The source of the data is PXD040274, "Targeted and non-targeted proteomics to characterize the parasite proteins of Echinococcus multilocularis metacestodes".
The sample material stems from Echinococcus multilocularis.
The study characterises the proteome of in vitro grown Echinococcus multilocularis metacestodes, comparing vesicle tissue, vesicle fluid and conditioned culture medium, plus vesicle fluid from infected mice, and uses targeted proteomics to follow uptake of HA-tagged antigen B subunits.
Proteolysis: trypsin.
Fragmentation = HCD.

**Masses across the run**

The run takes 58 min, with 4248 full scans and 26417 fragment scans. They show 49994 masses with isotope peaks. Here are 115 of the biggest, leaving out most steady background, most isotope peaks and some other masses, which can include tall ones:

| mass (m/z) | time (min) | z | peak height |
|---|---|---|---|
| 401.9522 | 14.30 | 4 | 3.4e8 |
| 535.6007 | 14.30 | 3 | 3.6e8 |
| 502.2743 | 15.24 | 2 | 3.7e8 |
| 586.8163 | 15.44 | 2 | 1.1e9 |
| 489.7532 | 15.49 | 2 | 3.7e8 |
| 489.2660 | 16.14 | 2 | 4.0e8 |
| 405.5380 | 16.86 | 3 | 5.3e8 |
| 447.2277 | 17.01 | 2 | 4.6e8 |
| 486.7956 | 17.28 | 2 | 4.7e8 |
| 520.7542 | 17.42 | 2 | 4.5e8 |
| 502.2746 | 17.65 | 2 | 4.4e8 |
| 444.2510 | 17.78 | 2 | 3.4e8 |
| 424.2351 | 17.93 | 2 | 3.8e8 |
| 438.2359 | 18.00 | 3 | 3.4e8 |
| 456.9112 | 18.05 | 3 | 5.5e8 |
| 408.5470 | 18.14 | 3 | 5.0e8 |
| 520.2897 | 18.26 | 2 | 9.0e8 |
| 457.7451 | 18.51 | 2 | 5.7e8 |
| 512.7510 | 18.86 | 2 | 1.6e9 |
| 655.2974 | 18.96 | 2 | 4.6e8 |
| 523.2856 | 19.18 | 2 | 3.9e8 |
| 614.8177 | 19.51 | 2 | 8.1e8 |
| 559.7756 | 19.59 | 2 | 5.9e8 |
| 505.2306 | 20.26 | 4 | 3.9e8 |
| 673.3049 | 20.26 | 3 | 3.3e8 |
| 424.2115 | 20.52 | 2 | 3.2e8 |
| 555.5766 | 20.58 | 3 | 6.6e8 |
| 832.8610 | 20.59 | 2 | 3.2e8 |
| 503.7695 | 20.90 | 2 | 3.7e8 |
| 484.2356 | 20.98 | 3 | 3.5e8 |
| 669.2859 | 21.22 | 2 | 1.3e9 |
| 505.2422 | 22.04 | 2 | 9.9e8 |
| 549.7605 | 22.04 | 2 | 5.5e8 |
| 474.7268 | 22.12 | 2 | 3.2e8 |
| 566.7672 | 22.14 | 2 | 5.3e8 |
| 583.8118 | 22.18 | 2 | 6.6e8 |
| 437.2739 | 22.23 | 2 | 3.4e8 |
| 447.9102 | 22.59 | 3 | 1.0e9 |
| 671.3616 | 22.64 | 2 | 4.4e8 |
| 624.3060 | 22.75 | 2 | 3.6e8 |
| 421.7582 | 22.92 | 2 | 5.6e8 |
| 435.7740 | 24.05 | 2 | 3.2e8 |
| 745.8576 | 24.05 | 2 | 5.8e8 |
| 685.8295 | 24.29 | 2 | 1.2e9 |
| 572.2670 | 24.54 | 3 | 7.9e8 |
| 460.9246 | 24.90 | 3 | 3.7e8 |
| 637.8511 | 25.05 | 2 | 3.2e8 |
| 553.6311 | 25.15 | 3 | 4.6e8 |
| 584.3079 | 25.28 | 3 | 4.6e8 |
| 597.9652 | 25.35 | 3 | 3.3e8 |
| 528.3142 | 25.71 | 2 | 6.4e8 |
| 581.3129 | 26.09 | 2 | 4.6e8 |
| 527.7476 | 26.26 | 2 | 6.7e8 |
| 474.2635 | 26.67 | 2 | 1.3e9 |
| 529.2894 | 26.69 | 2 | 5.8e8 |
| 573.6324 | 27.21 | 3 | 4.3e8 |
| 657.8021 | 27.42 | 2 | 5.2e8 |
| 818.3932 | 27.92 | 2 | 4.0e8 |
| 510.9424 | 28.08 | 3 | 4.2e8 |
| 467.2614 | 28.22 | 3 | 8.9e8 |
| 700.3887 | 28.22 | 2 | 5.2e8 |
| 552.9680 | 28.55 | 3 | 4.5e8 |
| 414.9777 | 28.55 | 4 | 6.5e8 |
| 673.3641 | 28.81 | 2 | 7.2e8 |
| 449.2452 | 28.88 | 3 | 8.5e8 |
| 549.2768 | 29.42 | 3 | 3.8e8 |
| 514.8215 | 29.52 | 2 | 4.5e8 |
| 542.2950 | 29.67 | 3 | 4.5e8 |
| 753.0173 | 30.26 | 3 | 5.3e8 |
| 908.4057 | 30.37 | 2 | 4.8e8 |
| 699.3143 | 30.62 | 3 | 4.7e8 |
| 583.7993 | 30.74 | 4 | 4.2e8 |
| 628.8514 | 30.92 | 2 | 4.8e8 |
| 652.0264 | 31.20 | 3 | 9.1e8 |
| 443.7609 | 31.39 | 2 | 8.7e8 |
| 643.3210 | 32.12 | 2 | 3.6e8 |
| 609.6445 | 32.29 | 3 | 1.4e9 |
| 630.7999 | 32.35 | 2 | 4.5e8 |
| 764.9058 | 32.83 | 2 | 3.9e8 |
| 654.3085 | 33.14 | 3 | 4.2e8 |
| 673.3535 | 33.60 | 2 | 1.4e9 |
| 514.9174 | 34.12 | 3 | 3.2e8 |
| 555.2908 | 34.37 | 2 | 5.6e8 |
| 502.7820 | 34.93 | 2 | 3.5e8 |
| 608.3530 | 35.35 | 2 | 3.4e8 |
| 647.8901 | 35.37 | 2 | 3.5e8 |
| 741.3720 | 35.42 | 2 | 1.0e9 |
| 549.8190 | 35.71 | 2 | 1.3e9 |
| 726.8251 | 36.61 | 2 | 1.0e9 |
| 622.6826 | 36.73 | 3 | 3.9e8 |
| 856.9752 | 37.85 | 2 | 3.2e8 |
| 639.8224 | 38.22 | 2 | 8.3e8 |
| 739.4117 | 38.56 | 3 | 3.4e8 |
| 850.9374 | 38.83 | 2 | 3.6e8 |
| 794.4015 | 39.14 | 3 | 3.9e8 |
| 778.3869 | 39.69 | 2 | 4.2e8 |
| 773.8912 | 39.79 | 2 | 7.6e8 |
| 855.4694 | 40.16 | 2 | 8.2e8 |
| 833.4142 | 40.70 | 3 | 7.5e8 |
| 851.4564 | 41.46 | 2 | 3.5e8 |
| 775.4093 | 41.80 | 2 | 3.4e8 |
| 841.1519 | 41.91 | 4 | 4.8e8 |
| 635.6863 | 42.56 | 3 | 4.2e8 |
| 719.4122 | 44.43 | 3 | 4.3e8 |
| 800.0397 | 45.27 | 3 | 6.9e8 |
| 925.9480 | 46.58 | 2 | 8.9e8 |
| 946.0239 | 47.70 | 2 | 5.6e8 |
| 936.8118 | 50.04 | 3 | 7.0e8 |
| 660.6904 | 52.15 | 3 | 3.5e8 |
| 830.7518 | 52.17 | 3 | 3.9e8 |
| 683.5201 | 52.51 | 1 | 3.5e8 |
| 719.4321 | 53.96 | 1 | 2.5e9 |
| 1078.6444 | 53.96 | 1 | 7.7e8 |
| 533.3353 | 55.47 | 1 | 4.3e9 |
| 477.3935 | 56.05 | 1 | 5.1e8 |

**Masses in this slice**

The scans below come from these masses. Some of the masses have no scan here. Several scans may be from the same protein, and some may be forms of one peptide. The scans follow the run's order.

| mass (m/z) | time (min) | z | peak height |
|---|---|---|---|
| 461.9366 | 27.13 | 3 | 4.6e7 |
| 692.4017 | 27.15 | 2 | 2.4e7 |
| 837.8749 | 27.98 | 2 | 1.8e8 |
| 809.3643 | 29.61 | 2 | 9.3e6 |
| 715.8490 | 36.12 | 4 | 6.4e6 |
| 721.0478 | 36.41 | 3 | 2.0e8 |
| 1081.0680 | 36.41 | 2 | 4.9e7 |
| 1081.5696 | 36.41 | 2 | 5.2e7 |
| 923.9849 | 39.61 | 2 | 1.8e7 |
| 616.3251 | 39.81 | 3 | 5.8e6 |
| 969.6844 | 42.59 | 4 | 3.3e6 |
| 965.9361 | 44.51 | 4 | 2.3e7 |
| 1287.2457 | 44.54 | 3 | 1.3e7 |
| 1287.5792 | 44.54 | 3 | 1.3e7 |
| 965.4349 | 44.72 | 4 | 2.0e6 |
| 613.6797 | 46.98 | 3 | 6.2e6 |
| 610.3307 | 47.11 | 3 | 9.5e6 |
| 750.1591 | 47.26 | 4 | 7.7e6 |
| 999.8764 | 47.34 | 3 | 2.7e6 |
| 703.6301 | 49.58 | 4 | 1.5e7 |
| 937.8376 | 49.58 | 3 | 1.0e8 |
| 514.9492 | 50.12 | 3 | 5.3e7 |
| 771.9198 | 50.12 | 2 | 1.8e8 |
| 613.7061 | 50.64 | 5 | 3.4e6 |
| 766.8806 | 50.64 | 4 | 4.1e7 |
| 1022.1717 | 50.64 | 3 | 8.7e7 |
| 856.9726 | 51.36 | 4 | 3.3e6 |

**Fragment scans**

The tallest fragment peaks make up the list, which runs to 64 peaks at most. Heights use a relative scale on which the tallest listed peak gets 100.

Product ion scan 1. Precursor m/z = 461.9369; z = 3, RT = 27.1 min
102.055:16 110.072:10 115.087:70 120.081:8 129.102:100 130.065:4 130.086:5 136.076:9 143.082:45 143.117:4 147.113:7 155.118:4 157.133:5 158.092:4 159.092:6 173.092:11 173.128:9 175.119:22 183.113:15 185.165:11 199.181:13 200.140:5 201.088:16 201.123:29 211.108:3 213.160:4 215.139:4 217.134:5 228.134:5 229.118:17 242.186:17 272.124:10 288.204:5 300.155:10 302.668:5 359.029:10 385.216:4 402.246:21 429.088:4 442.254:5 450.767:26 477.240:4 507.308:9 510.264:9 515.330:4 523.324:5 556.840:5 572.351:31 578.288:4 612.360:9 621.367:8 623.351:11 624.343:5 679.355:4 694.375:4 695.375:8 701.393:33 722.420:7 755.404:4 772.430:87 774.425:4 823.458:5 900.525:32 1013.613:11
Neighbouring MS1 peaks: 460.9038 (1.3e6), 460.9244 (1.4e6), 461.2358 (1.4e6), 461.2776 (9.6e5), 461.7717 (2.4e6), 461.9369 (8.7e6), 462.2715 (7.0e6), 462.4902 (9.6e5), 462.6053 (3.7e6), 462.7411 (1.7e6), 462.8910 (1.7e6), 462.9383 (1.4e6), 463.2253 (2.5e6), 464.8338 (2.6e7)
First choice: AAEVLKAEGINLR
How sure: 99%
From: transketolase (EmuJ_000103100, A0A077RCQ5)
Marked peaks: 175.12: y1 | 288.20: y2 | 402.25: y3 | 515.33: y4 | 572.35: y5 | 701.39: y6 | 772.43: y7 | 900.53: y8 | 450.77: y8++ | 1013.61: y9 | 507.31: y9++ | 556.84: y10++ | 621.37: y11++ | 143.08: b2 | 272.12: b3 | 158.09: y1-NH3 | 385.22: y3-NH3 | 755.40: y7-NH3 | 442.25: y8-NH3++ | 115.09: a2 | 173.09: internal-AE-CO | 185.17: internal-VL-CO | 200.14: internal-KA | 201.09: internal-AE | 201.12: internal-EV-CO | 211.11: internal-EV-H2O | 213.16: internal-VL | 228.13: internal-IN | 229.12: internal-EV | 242.19: internal-LK | 300.16: internal-AEV | 102.06: immonium E

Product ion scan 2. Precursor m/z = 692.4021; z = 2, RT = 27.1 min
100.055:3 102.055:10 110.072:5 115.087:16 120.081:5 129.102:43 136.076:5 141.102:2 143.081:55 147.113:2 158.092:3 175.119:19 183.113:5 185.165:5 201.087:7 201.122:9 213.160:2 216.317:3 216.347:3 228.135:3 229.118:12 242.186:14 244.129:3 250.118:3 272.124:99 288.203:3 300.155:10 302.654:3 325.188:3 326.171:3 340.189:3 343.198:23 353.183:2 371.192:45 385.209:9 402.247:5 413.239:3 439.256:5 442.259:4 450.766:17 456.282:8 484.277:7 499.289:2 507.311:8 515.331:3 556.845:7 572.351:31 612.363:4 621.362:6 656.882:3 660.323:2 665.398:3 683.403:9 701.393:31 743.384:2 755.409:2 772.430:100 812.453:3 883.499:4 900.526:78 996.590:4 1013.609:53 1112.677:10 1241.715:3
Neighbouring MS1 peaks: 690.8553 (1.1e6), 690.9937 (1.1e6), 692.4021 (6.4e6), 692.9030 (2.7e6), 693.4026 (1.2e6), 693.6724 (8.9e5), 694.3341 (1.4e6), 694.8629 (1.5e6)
The same neutral mass as scan 1, in a different charge state and at about the same time. Shared peaks include that scan's y6, y7, y8, y8++, y9, y9++, y10++ and y11++.
First choice: AAEVLKAEGINLR
How sure: 99%
From: transketolase (EmuJ_000103100, A0A077RCQ5)
Marked peaks: 175.12: y1 | 288.20: y2 | 402.25: y3 | 515.33: y4 | 572.35: y5 | 701.39: y6 | 772.43: y7 | 900.53: y8 | 450.77: y8++ | 1013.61: y9 | 507.31: y9++ | 1112.68: y10 | 556.85: y10++ | 1241.72: y11 | 621.36: y11++ | 656.88: y12++ | 143.08: b2 | 272.12: b3 | 371.19: b4 | 484.28: b5 | 683.40: b7 | 812.45: b8 | 158.09: y1-NH3 | 755.41: y7-NH3 | 883.50: y8-NH3 | 996.59: y9-NH3 | 353.18: b4-H2O | 665.40: b7-H2O | 115.09: a2 | 244.13: a3 | 343.20: a4 | 456.28: a5 | 185.17: internal-VL-CO | 201.09: internal-AE | 201.12: internal-EV-CO | 213.16: internal-VL | 228.14: internal-IN | 229.12: internal-EV | 242.19: internal-LK | 300.16: internal-AEV | 413.24: internal-AEVL | 102.06: immonium E

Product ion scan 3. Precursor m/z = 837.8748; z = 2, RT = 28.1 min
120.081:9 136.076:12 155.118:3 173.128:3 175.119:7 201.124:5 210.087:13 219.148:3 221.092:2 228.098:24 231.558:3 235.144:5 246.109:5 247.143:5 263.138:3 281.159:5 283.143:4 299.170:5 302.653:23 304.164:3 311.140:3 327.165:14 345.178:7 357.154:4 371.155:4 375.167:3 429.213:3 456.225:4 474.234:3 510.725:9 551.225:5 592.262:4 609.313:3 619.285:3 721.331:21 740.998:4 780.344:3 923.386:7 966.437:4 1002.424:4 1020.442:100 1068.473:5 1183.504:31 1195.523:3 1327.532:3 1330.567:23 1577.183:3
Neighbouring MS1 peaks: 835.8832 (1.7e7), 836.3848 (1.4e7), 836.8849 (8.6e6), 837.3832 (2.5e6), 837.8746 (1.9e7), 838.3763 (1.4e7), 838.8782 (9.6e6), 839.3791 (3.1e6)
First choice: GSTVFYPSDAVSC(cam)ER
How sure: 99%
From: transketolase (EmuJ_000103100, A0A077RCQ5)
Marked peaks: 175.12: y1 | 304.16: y2 | 551.23: y4 | 721.33: y6 | 923.39: y8 | 1020.44: y9 | 510.73: y9++ | 1183.50: y10 | 592.26: y10++ | 1330.57: y11 | 246.11: b3 | 345.18: b4 | 1002.42: y9-H2O | 228.10: b3-H2O | 327.17: b4-H2O | 474.23: b5-H2O | 173.13: internal-TV-CO | 201.12: internal-TV | 219.15: internal-VF-CO | 247.14: internal-VF | 283.14: internal-FY-CO | 311.14: internal-FY | 371.16: internal-PSDA | 120.08: immonium F | 136.08: immonium Y

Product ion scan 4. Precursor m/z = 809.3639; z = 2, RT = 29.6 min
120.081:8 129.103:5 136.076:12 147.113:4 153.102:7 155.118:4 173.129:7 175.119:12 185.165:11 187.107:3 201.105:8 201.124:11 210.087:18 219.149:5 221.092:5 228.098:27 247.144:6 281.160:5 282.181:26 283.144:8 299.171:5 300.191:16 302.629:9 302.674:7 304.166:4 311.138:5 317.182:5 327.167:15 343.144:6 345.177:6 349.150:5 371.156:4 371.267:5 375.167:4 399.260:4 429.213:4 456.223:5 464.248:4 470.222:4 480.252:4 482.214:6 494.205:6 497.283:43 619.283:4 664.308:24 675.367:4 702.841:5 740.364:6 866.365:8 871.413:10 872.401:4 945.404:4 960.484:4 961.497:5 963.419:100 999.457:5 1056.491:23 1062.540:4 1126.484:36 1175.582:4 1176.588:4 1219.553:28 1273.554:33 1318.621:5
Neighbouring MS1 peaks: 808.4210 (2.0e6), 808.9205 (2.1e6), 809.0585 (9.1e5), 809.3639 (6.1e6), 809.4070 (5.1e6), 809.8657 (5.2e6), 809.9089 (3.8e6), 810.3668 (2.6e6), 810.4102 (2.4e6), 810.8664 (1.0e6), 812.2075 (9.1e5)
Relative to scan 3, the neutral mass is about 57.02 Da lighter. Recurring here: scan 3's b4 and y1. Moved by the same mass, divided by the ion's charge: scan 3's y4 to 494.21, y6 to 664.31, y8 to 866.37, y9 to 963.42, y9++ to 482.21.
First choice: GSTVFYPSDAVSCER
How sure: 99%
From: transketolase (EmuJ_000103100, A0A077RCQ5)
Marked peaks: 175.12: y1 | 494.21: y4 | 664.31: y6 | 866.37: y8 | 963.42: y9 | 482.21: y9++ | 1126.48: y10 | 1273.55: y11 | 345.18: b4 | 945.40: y9-H2O | 228.10: b3-H2O | 327.17: b4-H2O | 317.18: a4 | 173.13: internal-TV-CO | 187.11: internal-VS | 201.12: internal-TV | 219.15: internal-VF-CO | 247.14: internal-VF | 283.14: internal-FY-CO | 311.14: internal-FY | 371.16: internal-PSDA | 470.22: internal-PSDAV | 120.08: immonium F | 136.08: immonium Y

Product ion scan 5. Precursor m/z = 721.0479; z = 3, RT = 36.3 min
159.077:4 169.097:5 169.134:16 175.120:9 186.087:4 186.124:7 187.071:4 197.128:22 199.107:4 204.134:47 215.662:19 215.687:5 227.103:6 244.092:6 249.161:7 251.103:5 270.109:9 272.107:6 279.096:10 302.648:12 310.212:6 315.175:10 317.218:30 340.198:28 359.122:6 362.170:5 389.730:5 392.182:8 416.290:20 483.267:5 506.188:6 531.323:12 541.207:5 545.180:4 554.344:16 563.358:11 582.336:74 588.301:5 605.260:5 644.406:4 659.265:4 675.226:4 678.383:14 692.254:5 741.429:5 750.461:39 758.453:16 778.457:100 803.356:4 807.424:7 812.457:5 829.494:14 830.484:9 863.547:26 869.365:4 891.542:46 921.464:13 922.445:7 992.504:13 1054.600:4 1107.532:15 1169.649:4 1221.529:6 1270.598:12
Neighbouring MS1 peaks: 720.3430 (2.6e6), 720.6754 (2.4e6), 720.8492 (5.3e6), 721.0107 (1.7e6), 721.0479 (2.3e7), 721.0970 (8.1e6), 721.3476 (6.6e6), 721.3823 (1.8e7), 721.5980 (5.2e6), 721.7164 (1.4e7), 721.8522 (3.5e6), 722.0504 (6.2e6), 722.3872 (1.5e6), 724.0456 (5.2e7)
First choice: TGRPAVPVIYDANEDFVIGK
How sure: 99%
From: transketolase (EmuJ_000103100, A0A077RCQ5)
Marked peaks: 204.13: y2 | 317.22: y3 | 416.29: y4 | 563.36: y5 | 678.38: y6 | 807.42: y7 | 921.46: y8 | 992.50: y9 | 1107.53: y10 | 1270.60: y11 | 159.08: b2 | 315.18: b3 | 483.27: b5 | 582.34: b6 | 340.20: b7++ | 778.46: b8 | 389.73: b8++ | 891.54: b9 | 1054.60: b10 | 186.12: y2-H2O | 554.34: a6 | 750.46: a8 | 863.55: a9 | 169.10: internal-PA | 169.13: internal-VP-CO | 186.09: internal-AN | 187.07: internal-DA | 197.13: internal-VP | 244.09: internal-NE | 251.10: internal-YD-CO | 279.10: internal-YD | 310.21: internal-PVI | 359.12: internal-NED | 362.17: internal-DFV | 392.18: internal-IYD | 506.19: internal-NEDF | 588.30: internal-PVIYD

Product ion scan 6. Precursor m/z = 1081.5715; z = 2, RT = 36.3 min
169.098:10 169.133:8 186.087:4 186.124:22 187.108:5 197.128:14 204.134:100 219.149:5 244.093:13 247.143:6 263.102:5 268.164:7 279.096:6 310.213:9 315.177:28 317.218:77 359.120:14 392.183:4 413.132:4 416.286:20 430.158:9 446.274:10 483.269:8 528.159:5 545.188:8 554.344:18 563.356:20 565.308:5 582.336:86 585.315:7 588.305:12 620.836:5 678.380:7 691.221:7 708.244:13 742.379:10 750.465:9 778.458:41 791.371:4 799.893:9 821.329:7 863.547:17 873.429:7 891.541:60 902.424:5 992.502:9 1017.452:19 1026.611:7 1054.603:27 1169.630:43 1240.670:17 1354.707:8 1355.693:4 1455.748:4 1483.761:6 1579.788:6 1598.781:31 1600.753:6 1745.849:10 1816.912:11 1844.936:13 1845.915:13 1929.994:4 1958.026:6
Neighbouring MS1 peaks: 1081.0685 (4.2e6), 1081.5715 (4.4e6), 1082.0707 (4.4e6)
First choice: TGRPAVPVIYDANEDFVIGK with an M+1 precursor
How sure: 99%
From: transketolase (EmuJ_000103100, A0A077RCQ5)
Marked peaks: 204.13: y2 | 317.22: y3 | 416.29: y4 | 563.36: y5 | 678.38: y6 | 992.50: y9 | 1579.79: y14 | 315.18: b3 | 483.27: b5 | 582.34: b6 | 778.46: b8 | 891.54: b9 | 1054.60: b10 | 1169.63: b11 | 585.32: b11++ | 1240.67: b12 | 620.84: b12++ | 1354.71: b13 | 1483.76: b14 | 742.38: b14++ | 1598.78: b15 | 799.89: b15++ | 1745.85: b16 | 873.43: b16++ | 1844.94: b17 | 186.12: y2-H2O | 187.11: y2-NH3 | 565.31: b6-NH3 | 554.34: a6 | 750.47: a8 | 863.55: a9 | 1026.61: a10 | 1816.91: a17 | 169.10: internal-PA | 169.13: internal-VP-CO | 186.09: internal-AN | 197.13: internal-VP | 219.15: internal-FV-CO | 244.09: internal-NE | 247.14: internal-FV | 263.10: internal-DF | 268.16: internal-PAV | 279.10: internal-YD | 310.21: internal-PVI | 359.12: internal-NED | 392.18: internal-IYD | 430.16: internal-DANE | 588.31: internal-PVIYD

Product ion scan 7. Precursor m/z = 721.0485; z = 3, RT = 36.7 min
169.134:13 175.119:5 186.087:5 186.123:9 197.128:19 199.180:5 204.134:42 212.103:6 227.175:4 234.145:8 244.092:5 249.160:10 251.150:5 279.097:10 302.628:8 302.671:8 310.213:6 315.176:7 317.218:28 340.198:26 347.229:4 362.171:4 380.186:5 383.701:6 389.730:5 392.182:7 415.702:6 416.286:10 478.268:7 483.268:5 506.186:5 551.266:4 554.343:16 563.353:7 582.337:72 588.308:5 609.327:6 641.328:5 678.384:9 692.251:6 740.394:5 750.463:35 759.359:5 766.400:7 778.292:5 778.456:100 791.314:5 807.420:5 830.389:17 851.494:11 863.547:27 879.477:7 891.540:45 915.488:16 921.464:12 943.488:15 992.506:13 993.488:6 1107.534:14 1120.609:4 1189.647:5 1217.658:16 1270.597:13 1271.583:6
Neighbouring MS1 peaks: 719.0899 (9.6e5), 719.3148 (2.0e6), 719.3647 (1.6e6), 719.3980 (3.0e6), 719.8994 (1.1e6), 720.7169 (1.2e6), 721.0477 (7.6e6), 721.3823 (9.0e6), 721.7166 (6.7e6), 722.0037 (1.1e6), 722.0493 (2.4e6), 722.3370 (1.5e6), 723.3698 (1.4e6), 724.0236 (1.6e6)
The same precursor as scan 5 and at about the same time. Recurring here: scan 5's y4, y5, y6, y7, y8, y9, y10 and y11.
First choice: TGRPAVPVIYDANEDFVIGK
How sure: 99%
From: transketolase (EmuJ_000103100, A0A077RCQ5)
Marked peaks: 204.13: y2 | 317.22: y3 | 416.29: y4 | 563.35: y5 | 678.38: y6 | 807.42: y7 | 921.46: y8 | 992.51: y9 | 1107.53: y10 | 1270.60: y11 | 315.18: b3 | 483.27: b5 | 582.34: b6 | 340.20: b7++ | 778.46: b8 | 389.73: b8++ | 891.54: b9 | 186.12: y2-H2O | 554.34: a6 | 750.46: a8 | 863.55: a9 | 169.13: internal-VP-CO | 186.09: internal-AN | 197.13: internal-VP | 244.09: internal-NE | 279.10: internal-YD | 310.21: internal-PVI | 362.17: internal-DFV | 392.18: internal-IYD | 506.19: internal-NEDF

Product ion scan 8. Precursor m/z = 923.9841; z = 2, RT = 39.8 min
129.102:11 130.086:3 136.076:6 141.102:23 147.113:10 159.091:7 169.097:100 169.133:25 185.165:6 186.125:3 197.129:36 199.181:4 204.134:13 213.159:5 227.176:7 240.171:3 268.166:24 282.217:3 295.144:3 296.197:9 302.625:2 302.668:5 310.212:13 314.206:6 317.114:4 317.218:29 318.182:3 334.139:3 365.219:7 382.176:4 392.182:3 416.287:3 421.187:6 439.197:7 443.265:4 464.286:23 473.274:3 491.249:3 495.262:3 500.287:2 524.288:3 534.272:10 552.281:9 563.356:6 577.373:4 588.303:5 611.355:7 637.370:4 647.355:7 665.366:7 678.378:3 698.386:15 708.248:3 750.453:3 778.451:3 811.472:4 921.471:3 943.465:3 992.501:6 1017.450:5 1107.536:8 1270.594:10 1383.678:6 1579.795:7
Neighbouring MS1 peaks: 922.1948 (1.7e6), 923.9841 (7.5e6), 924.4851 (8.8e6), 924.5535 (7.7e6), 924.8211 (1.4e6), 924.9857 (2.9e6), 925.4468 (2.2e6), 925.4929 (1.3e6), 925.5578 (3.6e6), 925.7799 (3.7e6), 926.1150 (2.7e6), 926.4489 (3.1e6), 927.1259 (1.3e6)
Relative to scan 5, the neutral mass is about 314.17 Da lighter. The peaks in common include that scan's y3, y4, y5, y6, y8, y9, y10 and y11. Moved by the same mass: scan 5's b5 to 169.10 (b2 here), b6 to 268.17 (b3 here), b8 to 464.29 (b5 here), b9 to 577.37 (b6 here).
First choice: PAVPVIYDANEDFVIGK
How sure: 99%
From: transketolase (EmuJ_000103100, A0A077RCQ5)
Marked peaks: 147.11: y1 | 204.13: y2 | 317.22: y3 | 416.29: y4 | 563.36: y5 | 678.38: y6 | 921.47: y8 | 992.50: y9 | 1107.54: y10 | 1270.59: y11 | 1383.68: y12 | 1579.80: y14 | 169.10: b2 | 268.17: b3 | 365.22: b4 | 464.29: b5 | 577.37: b6 | 129.10: y1-H2O | 130.09: y1-NH3 | 186.13: y2-H2O | 141.10: a2 | 240.17: a3 | 169.13: internal-VP-CO | 185.17: internal-VI-CO | 197.13: internal-VP | 213.16: internal-VI | 296.20: internal-VPV | 310.21: internal-PVI | 392.18: internal-IYD | 473.27: internal-PVIY | 491.25: internal-VIYD | 588.30: internal-PVIYD | 136.08: immonium Y

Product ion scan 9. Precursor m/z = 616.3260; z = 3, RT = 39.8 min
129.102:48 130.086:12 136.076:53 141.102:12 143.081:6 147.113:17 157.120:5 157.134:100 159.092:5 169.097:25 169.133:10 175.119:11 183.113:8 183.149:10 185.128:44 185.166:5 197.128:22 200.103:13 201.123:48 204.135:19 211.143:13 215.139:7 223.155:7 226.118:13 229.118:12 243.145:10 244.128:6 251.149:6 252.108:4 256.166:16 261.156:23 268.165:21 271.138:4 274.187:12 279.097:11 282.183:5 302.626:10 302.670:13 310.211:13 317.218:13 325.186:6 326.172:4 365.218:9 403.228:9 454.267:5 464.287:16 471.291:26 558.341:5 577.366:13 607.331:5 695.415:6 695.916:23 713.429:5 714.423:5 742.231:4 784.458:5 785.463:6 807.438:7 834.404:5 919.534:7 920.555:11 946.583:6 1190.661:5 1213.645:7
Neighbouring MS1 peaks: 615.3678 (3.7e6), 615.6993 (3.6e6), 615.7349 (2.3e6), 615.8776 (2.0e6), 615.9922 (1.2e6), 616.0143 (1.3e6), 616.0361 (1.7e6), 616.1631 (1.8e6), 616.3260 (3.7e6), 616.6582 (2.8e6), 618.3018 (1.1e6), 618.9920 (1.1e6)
The same neutral mass as scan 8, in a different charge state and at about the same time. Shared peaks include that scan's b2, b3, b4, b5, b6, y1, y2 and y3.
First choice: PAVPVIYDANEDFVIGK
How sure: 99%
From: transketolase (EmuJ_000103100, A0A077RCQ5)
Marked peaks: 147.11: y1 | 204.14: y2 | 317.22: y3 | 282.18: y5++ | 169.10: b2 | 268.17: b3 | 365.22: b4 | 464.29: b5 | 577.37: b6 | 129.10: y1-H2O | 130.09: y1-NH3 | 141.10: a2 | 310.21: internal-PVI | 136.08: immonium Y

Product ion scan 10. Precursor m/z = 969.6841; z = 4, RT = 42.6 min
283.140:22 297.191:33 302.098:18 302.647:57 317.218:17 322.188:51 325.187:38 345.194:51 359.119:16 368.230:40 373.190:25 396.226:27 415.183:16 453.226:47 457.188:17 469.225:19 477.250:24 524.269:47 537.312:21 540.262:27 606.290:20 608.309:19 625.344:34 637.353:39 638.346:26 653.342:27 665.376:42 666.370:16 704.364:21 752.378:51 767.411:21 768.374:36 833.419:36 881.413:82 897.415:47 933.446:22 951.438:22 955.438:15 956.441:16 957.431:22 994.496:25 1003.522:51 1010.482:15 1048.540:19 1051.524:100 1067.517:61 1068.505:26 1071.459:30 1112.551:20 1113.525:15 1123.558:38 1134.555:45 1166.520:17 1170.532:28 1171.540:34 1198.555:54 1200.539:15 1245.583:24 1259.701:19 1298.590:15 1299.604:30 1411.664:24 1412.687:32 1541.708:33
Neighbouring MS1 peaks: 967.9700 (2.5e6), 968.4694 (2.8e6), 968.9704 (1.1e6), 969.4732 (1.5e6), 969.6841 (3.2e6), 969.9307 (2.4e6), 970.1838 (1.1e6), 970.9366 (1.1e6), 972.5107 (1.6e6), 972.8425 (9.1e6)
First choice: MGAISQTDC(cam)NFAGSHVGVSIGEDGASQM(ox)GLEDLAMFR with an M+1 precursor
How sure: 55%
Also possible: MGAISQTDC(cam)NFAGSHVGVSIGEDGASQMGLEDLAM(ox)FR with an M+1 precursor - 30%; none of these - 15%
From: transketolase (EmuJ_000103100, A0A077RCQ5)
Marked peaks, assuming the first: 322.19: y2 | 453.23: y3 | 524.27: y4 | 637.35: y5 | 752.38: y6 | 881.41: y7 | 994.50: y8 | 1051.52: y9 | 1198.56: y10 | 1541.71: y14 | 373.19: b4 | 1134.56: y10-CH4SO | 345.19: a4 | 302.10: internal-GED | 359.12: internal-GEDG | 415.18: internal-IGED

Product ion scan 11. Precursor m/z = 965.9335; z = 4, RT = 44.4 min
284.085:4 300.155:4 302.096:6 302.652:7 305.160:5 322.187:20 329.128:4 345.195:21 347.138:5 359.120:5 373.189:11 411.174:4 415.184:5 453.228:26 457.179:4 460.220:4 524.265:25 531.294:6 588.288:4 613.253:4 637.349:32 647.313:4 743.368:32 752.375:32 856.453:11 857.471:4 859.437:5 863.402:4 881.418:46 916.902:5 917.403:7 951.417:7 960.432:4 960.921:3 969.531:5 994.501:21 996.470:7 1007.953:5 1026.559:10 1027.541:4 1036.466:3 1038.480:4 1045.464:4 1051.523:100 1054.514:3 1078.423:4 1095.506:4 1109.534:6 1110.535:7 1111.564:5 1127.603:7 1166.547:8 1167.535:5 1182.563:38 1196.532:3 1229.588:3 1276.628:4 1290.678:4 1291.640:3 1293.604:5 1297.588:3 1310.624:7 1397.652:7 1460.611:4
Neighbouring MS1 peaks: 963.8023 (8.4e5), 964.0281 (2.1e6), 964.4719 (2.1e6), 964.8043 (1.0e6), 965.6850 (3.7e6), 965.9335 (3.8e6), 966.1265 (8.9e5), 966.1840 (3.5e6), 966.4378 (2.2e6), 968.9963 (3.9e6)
First choice: MGAISQTDC(cam)NFAGSHVGVSIGEDGASQMGLEDLAMFR with an M+2 precursor
How sure: 90%
Also possible: MGAISQTDC(cam)N(deam)FAGSHVGVSIGEDGASQMGLEDLAMFR with an M+1 precursor - 5%
From: transketolase (EmuJ_000103100, A0A077RCQ5)
Marked peaks, assuming the first: 322.19: y2 | 453.23: y3 | 524.27: y4 | 637.35: y5 | 752.38: y6 | 881.42: y7 | 994.50: y8 | 1051.52: y9 | 1182.56: y10 | 1310.62: y11 | 1397.65: y12 | 373.19: b4 | 460.22: b5 | 1078.42: b10 | 916.90: b18++ | 1045.46: b21++ | 305.16: y2-NH3 | 863.40: y7-H2O | 1293.60: y11-NH3 | 951.42: b19-H2O++ | 1007.95: b20-H2O++ | 1036.47: b21-H2O++ | 345.20: a4 | 284.09: internal-GED-H2O | 300.16: internal-IGE | 302.10: internal-GED | 329.13: internal-SQM-H2O | 347.14: internal-SQM | 359.12: internal-GEDG | 415.18: internal-IGED | 917.40: b18++ M+1

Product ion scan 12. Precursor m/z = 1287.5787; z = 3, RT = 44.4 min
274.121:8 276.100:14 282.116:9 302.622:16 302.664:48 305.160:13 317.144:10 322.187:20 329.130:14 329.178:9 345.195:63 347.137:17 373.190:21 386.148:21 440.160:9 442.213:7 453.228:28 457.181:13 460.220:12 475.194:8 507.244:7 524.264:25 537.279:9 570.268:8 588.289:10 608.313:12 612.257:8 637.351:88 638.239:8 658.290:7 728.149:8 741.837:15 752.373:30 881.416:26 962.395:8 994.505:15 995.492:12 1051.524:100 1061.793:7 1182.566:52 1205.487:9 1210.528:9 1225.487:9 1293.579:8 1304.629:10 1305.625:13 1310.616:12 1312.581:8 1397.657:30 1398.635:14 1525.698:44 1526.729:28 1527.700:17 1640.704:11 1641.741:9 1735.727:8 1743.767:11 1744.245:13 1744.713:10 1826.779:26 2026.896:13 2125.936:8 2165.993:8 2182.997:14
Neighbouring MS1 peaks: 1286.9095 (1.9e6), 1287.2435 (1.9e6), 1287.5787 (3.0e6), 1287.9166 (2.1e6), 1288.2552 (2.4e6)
First choice: MGAISQTDC(cam)NFAGSHVGVSIGEDGASQMGLEDLAMFR with an M+2 precursor
How sure: 98%
From: transketolase (EmuJ_000103100, A0A077RCQ5)
Marked peaks: 322.19: y2 | 453.23: y3 | 524.26: y4 | 637.35: y5 | 752.37: y6 | 881.42: y7 | 994.51: y8 | 1051.52: y9 | 1182.57: y10 | 1310.62: y11 | 1397.66: y12 | 1525.70: y14 | 1826.78: y17 | 2026.90: y19 | 2183.00: y21 | 1743.77: y33++ | 373.19: b4 | 460.22: b5 | 588.29: b6 | 1225.49: b11 | 305.16: y2-NH3 | 507.24: y4-NH3 | 1293.58: y11-NH3 | 2165.99: y21-NH3 | 442.21: b5-H2O | 570.27: b6-H2O | 345.20: a4 | 317.14: internal-SQT | 329.13: internal-SQM-H2O | 347.14: internal-SQM

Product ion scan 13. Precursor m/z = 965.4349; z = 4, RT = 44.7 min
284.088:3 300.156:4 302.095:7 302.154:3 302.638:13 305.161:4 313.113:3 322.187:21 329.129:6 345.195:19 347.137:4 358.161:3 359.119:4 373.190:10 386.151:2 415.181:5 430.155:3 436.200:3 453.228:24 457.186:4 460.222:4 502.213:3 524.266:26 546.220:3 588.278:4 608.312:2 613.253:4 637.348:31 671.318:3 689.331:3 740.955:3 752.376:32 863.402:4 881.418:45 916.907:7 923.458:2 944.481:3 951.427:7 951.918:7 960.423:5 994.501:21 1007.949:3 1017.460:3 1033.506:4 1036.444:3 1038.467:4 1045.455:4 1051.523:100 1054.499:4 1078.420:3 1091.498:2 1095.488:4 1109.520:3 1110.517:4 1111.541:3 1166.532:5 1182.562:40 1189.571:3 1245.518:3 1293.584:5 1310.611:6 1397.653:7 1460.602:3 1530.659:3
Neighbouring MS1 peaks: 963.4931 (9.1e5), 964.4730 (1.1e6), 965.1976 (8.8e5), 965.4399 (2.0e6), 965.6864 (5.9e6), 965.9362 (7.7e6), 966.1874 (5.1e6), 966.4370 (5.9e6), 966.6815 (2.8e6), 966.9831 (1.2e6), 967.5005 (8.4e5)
First choice: MGAISQTDC(cam)NFAGSHVGVSIGEDGASQMGLEDLAMFR
How sure: 98%
From: transketolase (EmuJ_000103100, A0A077RCQ5)
Marked peaks: 322.19: y2 | 453.23: y3 | 524.27: y4 | 637.35: y5 | 752.38: y6 | 881.42: y7 | 994.50: y8 | 1051.52: y9 | 1182.56: y10 | 1310.61: y11 | 1397.65: y12 | 373.19: b4 | 460.22: b5 | 588.28: b6 | 689.33: b7 | 1078.42: b10 | 916.91: b18++ | 960.42: b19++ | 305.16: y2-NH3 | 436.20: y3-NH3 | 863.40: y7-H2O | 1033.51: y9-H2O | 1293.58: y11-NH3 | 1054.50: y20-H2O++ | 671.32: b7-H2O | 1007.95: b20-H2O++ | 345.20: a4 | 300.16: internal-IGE | 302.15: internal-MGL | 329.13: internal-SQM-H2O | 347.14: internal-SQM | 358.16: internal-LED | 359.12: internal-GEDG | 415.18: internal-IGED

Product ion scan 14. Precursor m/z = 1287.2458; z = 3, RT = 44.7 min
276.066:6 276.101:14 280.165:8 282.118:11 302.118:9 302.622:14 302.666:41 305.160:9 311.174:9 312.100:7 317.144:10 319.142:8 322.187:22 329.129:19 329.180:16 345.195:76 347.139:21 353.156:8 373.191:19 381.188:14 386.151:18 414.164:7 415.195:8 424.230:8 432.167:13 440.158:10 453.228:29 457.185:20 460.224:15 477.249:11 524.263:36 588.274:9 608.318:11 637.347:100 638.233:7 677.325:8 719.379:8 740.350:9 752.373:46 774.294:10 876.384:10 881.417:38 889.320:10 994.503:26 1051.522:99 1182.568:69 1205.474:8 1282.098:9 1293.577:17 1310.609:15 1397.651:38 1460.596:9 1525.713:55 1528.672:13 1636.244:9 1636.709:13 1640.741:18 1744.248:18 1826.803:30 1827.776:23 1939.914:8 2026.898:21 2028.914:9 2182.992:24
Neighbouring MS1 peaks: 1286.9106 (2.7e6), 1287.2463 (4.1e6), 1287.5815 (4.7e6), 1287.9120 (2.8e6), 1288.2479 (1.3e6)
Compared with scan 13, the neutral mass is about 1.01 Da heavier. Recurring here: that scan's y5, y6, y7, y8, y9, y10, y11 and y12.
First choice: MGAISQTDC(cam)N(deam)FAGSHVGVSIGEDGASQMGLEDLAMFR
How sure: 75%
Also possible: MGAISQTDC(cam)NFAGSHVGVSIGEDGASQMGLEDLAMFR with an M+1 precursor - 10%
From: transketolase (EmuJ_000103100, A0A077RCQ5)
Marked peaks, assuming the first: 322.19: y2 | 453.23: y3 | 524.26: y4 | 637.35: y5 | 752.37: y6 | 881.42: y7 | 994.50: y8 | 1051.52: y9 | 1182.57: y10 | 1310.61: y11 | 1397.65: y12 | 1525.71: y14 | 1640.74: y15 | 1826.80: y17 | 1939.91: y18 | 2026.90: y19 | 2182.99: y21 | 1282.10: y25++ | 1528.67: y29++ | 1636.71: y31++ | 1744.25: y33++ | 373.19: b4 | 460.22: b5 | 588.27: b6 | 305.16: y2-NH3 | 1293.58: y11-NH3 | 876.38: y16-H2O++ | 1827.78: y35-NH3++ | 345.20: a4 | 276.07: internal-DC(cam) | 282.12: internal-GSH | 317.14: internal-SQT | 329.13: internal-SQM-H2O | 329.18: internal-ISQ | 347.14: internal-SQM | 353.16: internal-AGSH | 381.19: internal-GSHV

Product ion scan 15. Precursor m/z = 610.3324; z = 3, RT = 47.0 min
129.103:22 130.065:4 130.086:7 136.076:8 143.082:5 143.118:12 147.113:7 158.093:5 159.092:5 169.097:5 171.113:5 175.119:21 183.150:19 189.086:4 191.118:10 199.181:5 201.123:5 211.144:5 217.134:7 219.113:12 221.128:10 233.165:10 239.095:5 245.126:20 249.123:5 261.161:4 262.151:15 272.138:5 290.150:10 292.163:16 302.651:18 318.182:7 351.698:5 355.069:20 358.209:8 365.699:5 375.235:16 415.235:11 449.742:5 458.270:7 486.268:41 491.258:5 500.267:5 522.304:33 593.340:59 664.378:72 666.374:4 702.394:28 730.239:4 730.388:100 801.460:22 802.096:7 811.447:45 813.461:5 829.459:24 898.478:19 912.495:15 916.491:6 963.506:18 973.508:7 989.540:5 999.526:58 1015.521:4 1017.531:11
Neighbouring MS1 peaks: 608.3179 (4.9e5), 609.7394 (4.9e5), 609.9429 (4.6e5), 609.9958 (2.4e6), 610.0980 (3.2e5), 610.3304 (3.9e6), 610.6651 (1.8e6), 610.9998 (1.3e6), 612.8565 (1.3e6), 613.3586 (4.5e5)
First choice: ERTVPFVSTFAAFLSR with an M+1 precursor
How sure: 99%
From: transketolase (EmuJ_000103100, A0A077RCQ5)
Marked peaks: 175.12: y1 | 262.15: y2 | 375.24: y3 | 522.30: y4 | 593.34: y5 | 664.38: y6 | 811.45: y7 | 912.50: y8 | 999.53: y9 | 500.27: y9++ | 486.27: b4 | 292.16: b5++ | 730.39: b6 | 365.70: b6++ | 829.46: b7 | 415.24: b7++ | 916.49: b8 | 1017.53: b9 | 158.09: y1-NH3 | 245.13: y2-NH3 | 358.21: y3-NH3 | 491.26: y9-H2O++ | 898.48: b8-H2O | 449.74: b8-H2O++ | 458.27: a4 | 702.39: a6 | 801.46: a7 | 989.54: a9 | 143.08: internal-AA | 189.09: internal-ST | 191.12: internal-FA-CO | 201.12: internal-TV | 219.11: internal-FA | 221.13: internal-TF-CO | 233.17: internal-FL-CO | 249.12: internal-TF | 261.16: internal-FL | 290.15: internal-FAA

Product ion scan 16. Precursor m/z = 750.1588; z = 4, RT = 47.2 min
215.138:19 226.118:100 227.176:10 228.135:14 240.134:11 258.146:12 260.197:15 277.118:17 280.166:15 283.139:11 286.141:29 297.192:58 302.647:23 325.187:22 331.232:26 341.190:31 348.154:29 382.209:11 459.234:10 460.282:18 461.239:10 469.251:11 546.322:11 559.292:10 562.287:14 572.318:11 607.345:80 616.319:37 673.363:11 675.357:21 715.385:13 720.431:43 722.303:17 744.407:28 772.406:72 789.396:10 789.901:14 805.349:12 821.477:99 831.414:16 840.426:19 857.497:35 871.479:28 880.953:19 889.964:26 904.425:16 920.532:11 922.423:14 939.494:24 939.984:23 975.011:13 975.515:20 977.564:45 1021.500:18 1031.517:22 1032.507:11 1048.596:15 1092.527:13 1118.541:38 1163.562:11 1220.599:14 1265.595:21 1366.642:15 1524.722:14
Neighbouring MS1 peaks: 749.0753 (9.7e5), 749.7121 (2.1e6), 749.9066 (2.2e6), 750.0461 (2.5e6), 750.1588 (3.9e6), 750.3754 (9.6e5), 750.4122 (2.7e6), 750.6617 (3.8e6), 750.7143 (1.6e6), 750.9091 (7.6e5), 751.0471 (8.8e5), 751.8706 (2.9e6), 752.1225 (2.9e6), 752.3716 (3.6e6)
First choice: GKIC(cam)LTALPSGEDHVTVVAAGVTLFEALK with an M+1 precursor
How sure: 99%
From: transketolase (EmuJ_000103100, A0A077RCQ5)
Marked peaks: 260.20: y2 | 331.23: y3 | 460.28: y4 | 607.35: y5 | 720.43: y6 | 821.48: y7 | 920.53: y8 | 977.56: y9 | 1048.60: y10 | 675.36: y26++++ | 459.23: b4 | 572.32: b5 | 673.36: b6 | 744.41: b7 | 857.50: b8 | 789.90: b15++ | 840.43: b16++ | 889.96: b17++ | 939.49: b18++ | 975.01: b19++ | 831.41: b16-H2O++ | 880.95: b17-H2O++ | 228.14: internal-AGV | 240.13: internal-GVT-H2O | 258.15: internal-GVT | 348.15: internal-FEA | 461.24: internal-LFEA | 975.52: b19++ M+1

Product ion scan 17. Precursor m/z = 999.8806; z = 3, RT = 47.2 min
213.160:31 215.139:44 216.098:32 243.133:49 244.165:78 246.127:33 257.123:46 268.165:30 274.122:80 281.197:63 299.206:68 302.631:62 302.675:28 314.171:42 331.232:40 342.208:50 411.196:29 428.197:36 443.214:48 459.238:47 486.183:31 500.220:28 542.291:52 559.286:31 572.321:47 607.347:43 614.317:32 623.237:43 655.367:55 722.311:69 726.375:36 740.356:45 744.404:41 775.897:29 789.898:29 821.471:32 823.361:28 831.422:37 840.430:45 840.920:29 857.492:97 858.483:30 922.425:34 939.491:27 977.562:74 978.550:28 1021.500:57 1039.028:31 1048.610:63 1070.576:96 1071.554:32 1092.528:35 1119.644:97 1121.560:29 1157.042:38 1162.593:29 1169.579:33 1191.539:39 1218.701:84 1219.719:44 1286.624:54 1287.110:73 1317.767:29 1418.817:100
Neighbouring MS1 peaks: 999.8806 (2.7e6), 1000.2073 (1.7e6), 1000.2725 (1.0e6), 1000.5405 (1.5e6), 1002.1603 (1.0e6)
First choice: GKIC(cam)LTALPSGEDHVTVVAAGVTLFEALK with an M+1 precursor
How sure: 99%
From: transketolase (EmuJ_000103100, A0A077RCQ5)
Marked peaks: 331.23: y3 | 607.35: y5 | 821.47: y7 | 977.56: y9 | 1048.61: y10 | 1119.64: y11 | 1218.70: y12 | 1317.77: y13 | 1418.82: y14 | 1070.58: y21++ | 299.21: b3 | 459.24: b4 | 572.32: b5 | 744.40: b7 | 857.49: b8 | 614.32: b12++ | 740.36: b14++ | 789.90: b15++ | 840.43: b16++ | 939.49: b18++ | 1039.03: b21++ | 281.20: b3-H2O | 655.37: b6-H2O | 831.42: b16-H2O++ | 215.14: internal-LT | 246.13: internal-IC(cam)-CO | 274.12: internal-IC(cam) | 314.17: internal-EAL | 486.18: internal-PSGED | 623.24: internal-PSGEDH

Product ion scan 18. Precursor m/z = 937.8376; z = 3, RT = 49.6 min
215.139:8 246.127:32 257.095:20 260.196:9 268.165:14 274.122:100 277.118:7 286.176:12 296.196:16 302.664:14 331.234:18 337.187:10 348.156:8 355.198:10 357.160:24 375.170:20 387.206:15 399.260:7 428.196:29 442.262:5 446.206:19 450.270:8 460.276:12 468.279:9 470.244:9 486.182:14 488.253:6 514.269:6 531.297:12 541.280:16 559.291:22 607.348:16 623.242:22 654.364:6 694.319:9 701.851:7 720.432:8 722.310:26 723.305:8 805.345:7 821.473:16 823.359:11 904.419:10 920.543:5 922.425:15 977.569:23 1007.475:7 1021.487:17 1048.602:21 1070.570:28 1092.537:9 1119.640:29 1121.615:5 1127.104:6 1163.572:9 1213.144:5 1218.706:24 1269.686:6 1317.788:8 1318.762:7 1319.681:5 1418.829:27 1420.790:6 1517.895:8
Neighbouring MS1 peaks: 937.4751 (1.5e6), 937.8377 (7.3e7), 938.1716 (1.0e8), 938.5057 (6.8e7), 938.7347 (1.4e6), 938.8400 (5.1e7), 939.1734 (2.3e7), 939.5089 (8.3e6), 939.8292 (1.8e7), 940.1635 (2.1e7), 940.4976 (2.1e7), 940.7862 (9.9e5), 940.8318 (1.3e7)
First choice: IC(cam)LTALPSGEDHVTVVAAGVTLFEALK
How sure: 99%
From: transketolase (EmuJ_000103100, A0A077RCQ5)
Marked peaks: 260.20: y2 | 331.23: y3 | 460.28: y4 | 607.35: y5 | 720.43: y6 | 821.47: y7 | 920.54: y8 | 977.57: y9 | 1048.60: y10 | 1119.64: y11 | 1218.71: y12 | 1317.79: y13 | 1418.83: y14 | 1517.90: y15 | 1070.57: y21++ | 1127.10: y22++ | 1213.14: y24++ | 1269.69: y25++ | 274.12: b2 | 387.21: b3 | 488.25: b4 | 559.29: b5 | 442.26: y4-H2O | 470.24: b4-H2O | 541.28: b5-H2O | 654.36: b6-H2O | 246.13: a2 | 531.30: a5 | 215.14: internal-LT | 268.17: internal-LTA-H2O | 277.12: internal-FE | 286.18: internal-LTA | 348.16: internal-FEA | 355.20: internal-LPSG | 357.16: internal-C(cam)LT-H2O | 375.17: internal-C(cam)LT | 399.26: internal-LTAL | 446.21: internal-C(cam)LTA | 486.18: internal-PSGED | 623.24: internal-PSGEDH

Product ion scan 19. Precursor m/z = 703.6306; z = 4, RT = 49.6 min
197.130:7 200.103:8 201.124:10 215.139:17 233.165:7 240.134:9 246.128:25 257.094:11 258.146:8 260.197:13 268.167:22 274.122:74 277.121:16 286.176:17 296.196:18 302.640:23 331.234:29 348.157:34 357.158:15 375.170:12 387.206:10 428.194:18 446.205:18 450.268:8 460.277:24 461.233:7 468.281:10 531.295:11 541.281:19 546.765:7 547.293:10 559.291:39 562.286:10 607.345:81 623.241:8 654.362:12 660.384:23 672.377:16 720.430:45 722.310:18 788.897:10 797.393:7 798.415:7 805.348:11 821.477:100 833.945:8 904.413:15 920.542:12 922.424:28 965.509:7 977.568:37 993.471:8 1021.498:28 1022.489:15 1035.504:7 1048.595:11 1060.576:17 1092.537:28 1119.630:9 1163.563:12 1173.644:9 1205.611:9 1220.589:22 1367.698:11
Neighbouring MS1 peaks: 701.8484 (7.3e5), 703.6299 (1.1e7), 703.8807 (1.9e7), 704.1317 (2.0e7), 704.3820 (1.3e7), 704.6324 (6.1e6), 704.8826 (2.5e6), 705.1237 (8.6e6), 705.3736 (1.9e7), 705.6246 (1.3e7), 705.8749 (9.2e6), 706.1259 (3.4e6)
Same neutral mass as scan 18, in a different charge state and at about the same time. The peaks in common include scan 18's y3, y4, y5, y6, y7, y8, y9 and y10.
First choice: IC(cam)LTALPSGEDHVTVVAAGVTLFEALK
How sure: 99%
From: transketolase (EmuJ_000103100, A0A077RCQ5)
Marked peaks: 260.20: y2 | 331.23: y3 | 460.28: y4 | 607.35: y5 | 720.43: y6 | 821.48: y7 | 920.54: y8 | 977.57: y9 | 1048.60: y10 | 274.12: b2 | 387.21: b3 | 559.29: b5 | 672.38: b6 | 797.39: b15++ | 541.28: b5-H2O | 654.36: b6-H2O | 246.13: a2 | 531.30: a5 | 197.13: internal-LT-H2O | 200.10: internal-AAG | 201.12: internal-VT | 215.14: internal-LT | 240.13: internal-GVT-H2O | 258.15: internal-GVT | 268.17: internal-LTA-H2O | 277.12: internal-FE | 286.18: internal-LTA | 348.16: internal-FEA | 357.16: internal-C(cam)LT-H2O | 375.17: internal-C(cam)LT | 446.21: internal-C(cam)LTA | 623.24: internal-PSGEDH

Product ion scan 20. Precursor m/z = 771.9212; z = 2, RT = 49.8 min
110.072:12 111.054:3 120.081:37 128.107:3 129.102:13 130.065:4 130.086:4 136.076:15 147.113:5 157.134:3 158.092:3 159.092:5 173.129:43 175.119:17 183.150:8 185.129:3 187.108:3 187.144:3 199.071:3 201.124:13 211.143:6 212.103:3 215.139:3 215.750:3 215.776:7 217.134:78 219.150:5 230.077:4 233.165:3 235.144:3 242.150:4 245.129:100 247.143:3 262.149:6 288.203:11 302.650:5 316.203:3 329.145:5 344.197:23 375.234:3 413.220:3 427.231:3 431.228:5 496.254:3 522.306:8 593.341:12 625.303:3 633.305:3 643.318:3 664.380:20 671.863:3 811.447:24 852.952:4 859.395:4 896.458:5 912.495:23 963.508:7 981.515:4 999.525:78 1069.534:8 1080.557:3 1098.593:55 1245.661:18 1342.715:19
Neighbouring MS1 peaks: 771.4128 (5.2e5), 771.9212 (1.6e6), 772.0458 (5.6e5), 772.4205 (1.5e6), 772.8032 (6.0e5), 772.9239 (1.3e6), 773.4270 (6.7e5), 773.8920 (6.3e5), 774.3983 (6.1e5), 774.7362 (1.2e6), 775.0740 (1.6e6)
First choice: TVPFVSTFAAFLSR
How sure: 99%
From: transketolase (EmuJ_000103100, A0A077RCQ5)
Marked peaks: 175.12: y1 | 262.15: y2 | 375.23: y3 | 522.31: y4 | 593.34: y5 | 664.38: y6 | 811.45: y7 | 912.50: y8 | 999.53: y9 | 1098.59: y10 | 1245.66: y11 | 1342.72: y12 | 671.86: y12++ | 201.12: b2 | 158.09: y1-NH3 | 981.52: y9-H2O | 427.23: b4-H2O | 173.13: a2 | 187.11: internal-VS | 217.13: internal-PF-CO | 219.15: internal-FV-CO | 245.13: internal-PF | 247.14: internal-FV | 344.20: internal-VPF | 431.23: internal-PFVS | 120.08: immonium F

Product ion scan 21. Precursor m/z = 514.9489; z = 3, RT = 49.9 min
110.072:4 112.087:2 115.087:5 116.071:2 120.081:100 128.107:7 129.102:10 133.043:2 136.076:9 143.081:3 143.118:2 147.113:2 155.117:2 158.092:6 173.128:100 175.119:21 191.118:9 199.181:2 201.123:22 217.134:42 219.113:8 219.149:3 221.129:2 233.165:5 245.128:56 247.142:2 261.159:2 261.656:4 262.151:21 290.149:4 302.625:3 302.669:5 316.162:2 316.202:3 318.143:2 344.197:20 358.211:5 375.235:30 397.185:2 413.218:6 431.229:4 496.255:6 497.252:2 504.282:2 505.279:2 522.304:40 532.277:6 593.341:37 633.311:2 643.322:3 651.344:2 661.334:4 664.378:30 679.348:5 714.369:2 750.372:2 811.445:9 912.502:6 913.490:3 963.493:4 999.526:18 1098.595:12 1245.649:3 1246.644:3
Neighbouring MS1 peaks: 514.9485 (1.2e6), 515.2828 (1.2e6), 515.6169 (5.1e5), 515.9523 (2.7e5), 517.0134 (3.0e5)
Same neutral mass as scan 20, in a different charge state and at about the same time. Recurring here: that scan's y3, y4, y5, y6, y7, y8, y9 and y10.
First choice: TVPFVSTFAAFLSR
How sure: 99%
From: transketolase (EmuJ_000103100, A0A077RCQ5)
Marked peaks: 175.12: y1 | 262.15: y2 | 375.24: y3 | 522.30: y4 | 261.66: y4++ | 593.34: y5 | 664.38: y6 | 811.45: y7 | 912.50: y8 | 999.53: y9 | 1098.60: y10 | 201.12: b2 | 158.09: y1-NH3 | 358.21: y3-NH3 | 505.28: y4-NH3 | 173.13: a2 | 115.09: internal-AA-CO | 143.08: internal-AA | 191.12: internal-FA-CO | 217.13: internal-PF-CO | 219.11: internal-FA | 219.15: internal-FV-CO | 233.17: internal-FL-CO | 245.13: internal-PF | 247.14: internal-FV | 261.16: internal-FL | 290.15: internal-FAA | 344.20: internal-VPF | 431.23: internal-PFVS | 532.28: internal-PFVST | 679.35: internal-PFVSTF | 112.09: immonium R-NH3 | 120.08: immonium F

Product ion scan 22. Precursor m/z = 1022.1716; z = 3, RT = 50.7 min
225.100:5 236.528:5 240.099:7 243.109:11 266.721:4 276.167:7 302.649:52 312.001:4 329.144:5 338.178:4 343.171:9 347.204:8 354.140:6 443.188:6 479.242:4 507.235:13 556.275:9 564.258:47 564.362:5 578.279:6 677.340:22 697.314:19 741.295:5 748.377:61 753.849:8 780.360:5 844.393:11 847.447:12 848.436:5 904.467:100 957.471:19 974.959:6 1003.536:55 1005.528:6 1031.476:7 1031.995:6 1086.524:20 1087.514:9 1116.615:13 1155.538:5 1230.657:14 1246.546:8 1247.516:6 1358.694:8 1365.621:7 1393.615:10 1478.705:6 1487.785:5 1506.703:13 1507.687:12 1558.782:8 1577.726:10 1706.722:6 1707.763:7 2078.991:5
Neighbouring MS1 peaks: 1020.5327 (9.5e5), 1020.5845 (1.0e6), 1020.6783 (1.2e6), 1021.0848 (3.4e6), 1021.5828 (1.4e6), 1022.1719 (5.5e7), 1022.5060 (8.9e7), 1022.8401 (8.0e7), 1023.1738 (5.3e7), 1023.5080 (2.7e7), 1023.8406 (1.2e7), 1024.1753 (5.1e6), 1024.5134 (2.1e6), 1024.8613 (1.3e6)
First choice: DARPEQFIEC(cam)FIAEQNLVGVAIGC(cam)ATR
How sure: 99%
From: transketolase (EmuJ_000103100, A0A077RCQ5)
Marked peaks: 276.17: y2 | 347.20: y3 | 507.24: y4 | 564.26: y5 | 677.34: y6 | 748.38: y7 | 847.45: y8 | 904.47: y9 | 1003.54: y10 | 1116.62: y11 | 1230.66: y12 | 1358.69: y13 | 1487.79: y14 | 1558.78: y15 | 343.17: b3 | 697.31: b6 | 844.39: b7 | 957.47: b8 | 479.24: b8++ | 1086.52: b9 | 1246.55: b10 | 1393.62: b11 | 1506.70: b12 | 753.85: b12++ | 1577.73: b13 | 974.96: b16++ | 1031.48: b17++ | 780.36: b13-H2O++ | 1365.62: a11 | 1478.71: a12 | 243.11: internal-QN | 329.14: internal-AEQ | 443.19: internal-AEQN

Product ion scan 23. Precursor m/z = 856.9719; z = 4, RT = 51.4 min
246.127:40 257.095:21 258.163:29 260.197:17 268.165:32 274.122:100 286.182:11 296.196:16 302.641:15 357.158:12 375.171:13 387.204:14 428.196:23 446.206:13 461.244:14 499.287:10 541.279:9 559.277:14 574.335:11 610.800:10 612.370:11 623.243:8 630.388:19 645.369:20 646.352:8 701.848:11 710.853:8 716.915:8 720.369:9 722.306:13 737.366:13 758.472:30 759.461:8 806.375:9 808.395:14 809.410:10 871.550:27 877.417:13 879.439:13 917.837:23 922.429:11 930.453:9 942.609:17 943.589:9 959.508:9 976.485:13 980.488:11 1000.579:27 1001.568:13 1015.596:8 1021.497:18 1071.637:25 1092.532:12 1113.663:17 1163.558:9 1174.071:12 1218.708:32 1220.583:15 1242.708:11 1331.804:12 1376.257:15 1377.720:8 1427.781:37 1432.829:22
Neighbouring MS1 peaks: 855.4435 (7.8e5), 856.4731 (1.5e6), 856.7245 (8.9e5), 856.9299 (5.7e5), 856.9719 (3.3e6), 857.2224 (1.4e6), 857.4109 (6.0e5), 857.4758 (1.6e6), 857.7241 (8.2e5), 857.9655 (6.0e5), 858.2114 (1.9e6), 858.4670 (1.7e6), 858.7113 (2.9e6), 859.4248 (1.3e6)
First choice: IC(cam)LTALPSGEDHVTVVAAGVTLFEALKAAEVLK with an M+2 precursor
How sure: 90%
From: transketolase (EmuJ_000103100, A0A077RCQ5)
Marked peaks: 260.20: y2 | 630.39: y6 | 758.47: y7 | 871.55: y8 | 942.61: y9 | 1071.64: y10 | 1218.71: y11 | 1331.80: y12 | 1432.83: y13 | 716.92: y13++ | 1015.60: y20++ | 1376.26: y27++ | 917.84: y27+++ | 274.12: b2 | 387.20: b3 | 612.37: y6-H2O | 541.28: b5-H2O | 246.13: a2 | 357.16: internal-C(cam)LT-H2O | 375.17: internal-C(cam)LT | 446.21: internal-C(cam)LTA | 623.24: internal-PSGEDH

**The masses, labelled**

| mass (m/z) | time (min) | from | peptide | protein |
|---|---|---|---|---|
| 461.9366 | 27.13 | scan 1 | AAEVLKAEGINLR | transketolase (A0A077RCQ5) |
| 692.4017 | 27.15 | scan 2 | AAEVLKAEGINLR | transketolase (A0A077RCQ5) |
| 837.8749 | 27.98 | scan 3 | GSTVFYPSDAVSC(cam)ER | transketolase (A0A077RCQ5) |
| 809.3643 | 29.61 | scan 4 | GSTVFYPSDAVSCER | transketolase (A0A077RCQ5) |
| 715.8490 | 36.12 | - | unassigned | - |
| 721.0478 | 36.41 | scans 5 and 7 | TGRPAVPVIYDANEDFVIGK | transketolase (A0A077RCQ5) |
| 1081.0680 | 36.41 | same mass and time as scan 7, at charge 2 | TGRPAVPVIYDANEDFVIGK | transketolase (A0A077RCQ5) |
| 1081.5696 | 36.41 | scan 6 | TGRPAVPVIYDANEDFVIGK with an M+1 precursor | transketolase (A0A077RCQ5) |
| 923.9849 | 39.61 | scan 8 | PAVPVIYDANEDFVIGK | transketolase (A0A077RCQ5) |
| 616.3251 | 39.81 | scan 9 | PAVPVIYDANEDFVIGK | transketolase (A0A077RCQ5) |
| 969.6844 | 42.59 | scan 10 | MGAISQTDC(cam)NFAGSHVGVSIGEDGASQM(ox)GLEDLAMFR with an M+1 precursor (site uncertain) | transketolase (A0A077RCQ5) |
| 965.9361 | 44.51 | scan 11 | MGAISQTDC(cam)NFAGSHVGVSIGEDGASQMGLEDLAMFR with an M+2 precursor | transketolase (A0A077RCQ5) |
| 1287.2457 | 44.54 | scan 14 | MGAISQTDC(cam)N(deam)FAGSHVGVSIGEDGASQMGLEDLAMFR (uncertain) | transketolase (A0A077RCQ5) |
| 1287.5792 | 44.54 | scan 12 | MGAISQTDC(cam)NFAGSHVGVSIGEDGASQMGLEDLAMFR with an M+2 precursor | transketolase (A0A077RCQ5) |
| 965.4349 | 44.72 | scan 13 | MGAISQTDC(cam)NFAGSHVGVSIGEDGASQMGLEDLAMFR | transketolase (A0A077RCQ5) |
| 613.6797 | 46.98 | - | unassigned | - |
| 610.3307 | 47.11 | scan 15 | ERTVPFVSTFAAFLSR with an M+1 precursor | transketolase (A0A077RCQ5) |
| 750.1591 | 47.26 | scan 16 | GKIC(cam)LTALPSGEDHVTVVAAGVTLFEALK with an M+1 precursor | transketolase (A0A077RCQ5) |
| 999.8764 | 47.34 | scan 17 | GKIC(cam)LTALPSGEDHVTVVAAGVTLFEALK with an M+1 precursor | transketolase (A0A077RCQ5) |
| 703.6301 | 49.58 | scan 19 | IC(cam)LTALPSGEDHVTVVAAGVTLFEALK | transketolase (A0A077RCQ5) |
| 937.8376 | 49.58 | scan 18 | IC(cam)LTALPSGEDHVTVVAAGVTLFEALK | transketolase (A0A077RCQ5) |
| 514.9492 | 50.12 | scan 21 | TVPFVSTFAAFLSR | transketolase (A0A077RCQ5) |
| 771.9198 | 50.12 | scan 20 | TVPFVSTFAAFLSR | transketolase (A0A077RCQ5) |
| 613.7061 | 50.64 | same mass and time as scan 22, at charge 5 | DARPEQFIEC(cam)FIAEQNLVGVAIGC(cam)ATR | transketolase (A0A077RCQ5) |
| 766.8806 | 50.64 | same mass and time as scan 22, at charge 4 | DARPEQFIEC(cam)FIAEQNLVGVAIGC(cam)ATR | transketolase (A0A077RCQ5) |
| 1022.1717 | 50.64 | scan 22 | DARPEQFIEC(cam)FIAEQNLVGVAIGC(cam)ATR | transketolase (A0A077RCQ5) |
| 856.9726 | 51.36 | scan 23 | IC(cam)LTALPSGEDHVTVVAAGVTLFEALKAAEVLK with an M+2 precursor | transketolase (A0A077RCQ5) |

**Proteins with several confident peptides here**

- Scans 1, 2, 3, 4, 5, 6, 7, 8, 9, 10, 11, 12, 13, 14, 15, 16, 17, 18, 19, 20, 21, 22 and 23: 11 peptides of transketolase (EmuJ_000103100, A0A077RCQ5). These scans cover residues 352-394, 401-437, 441-455 and 471-532 of its 625 residues.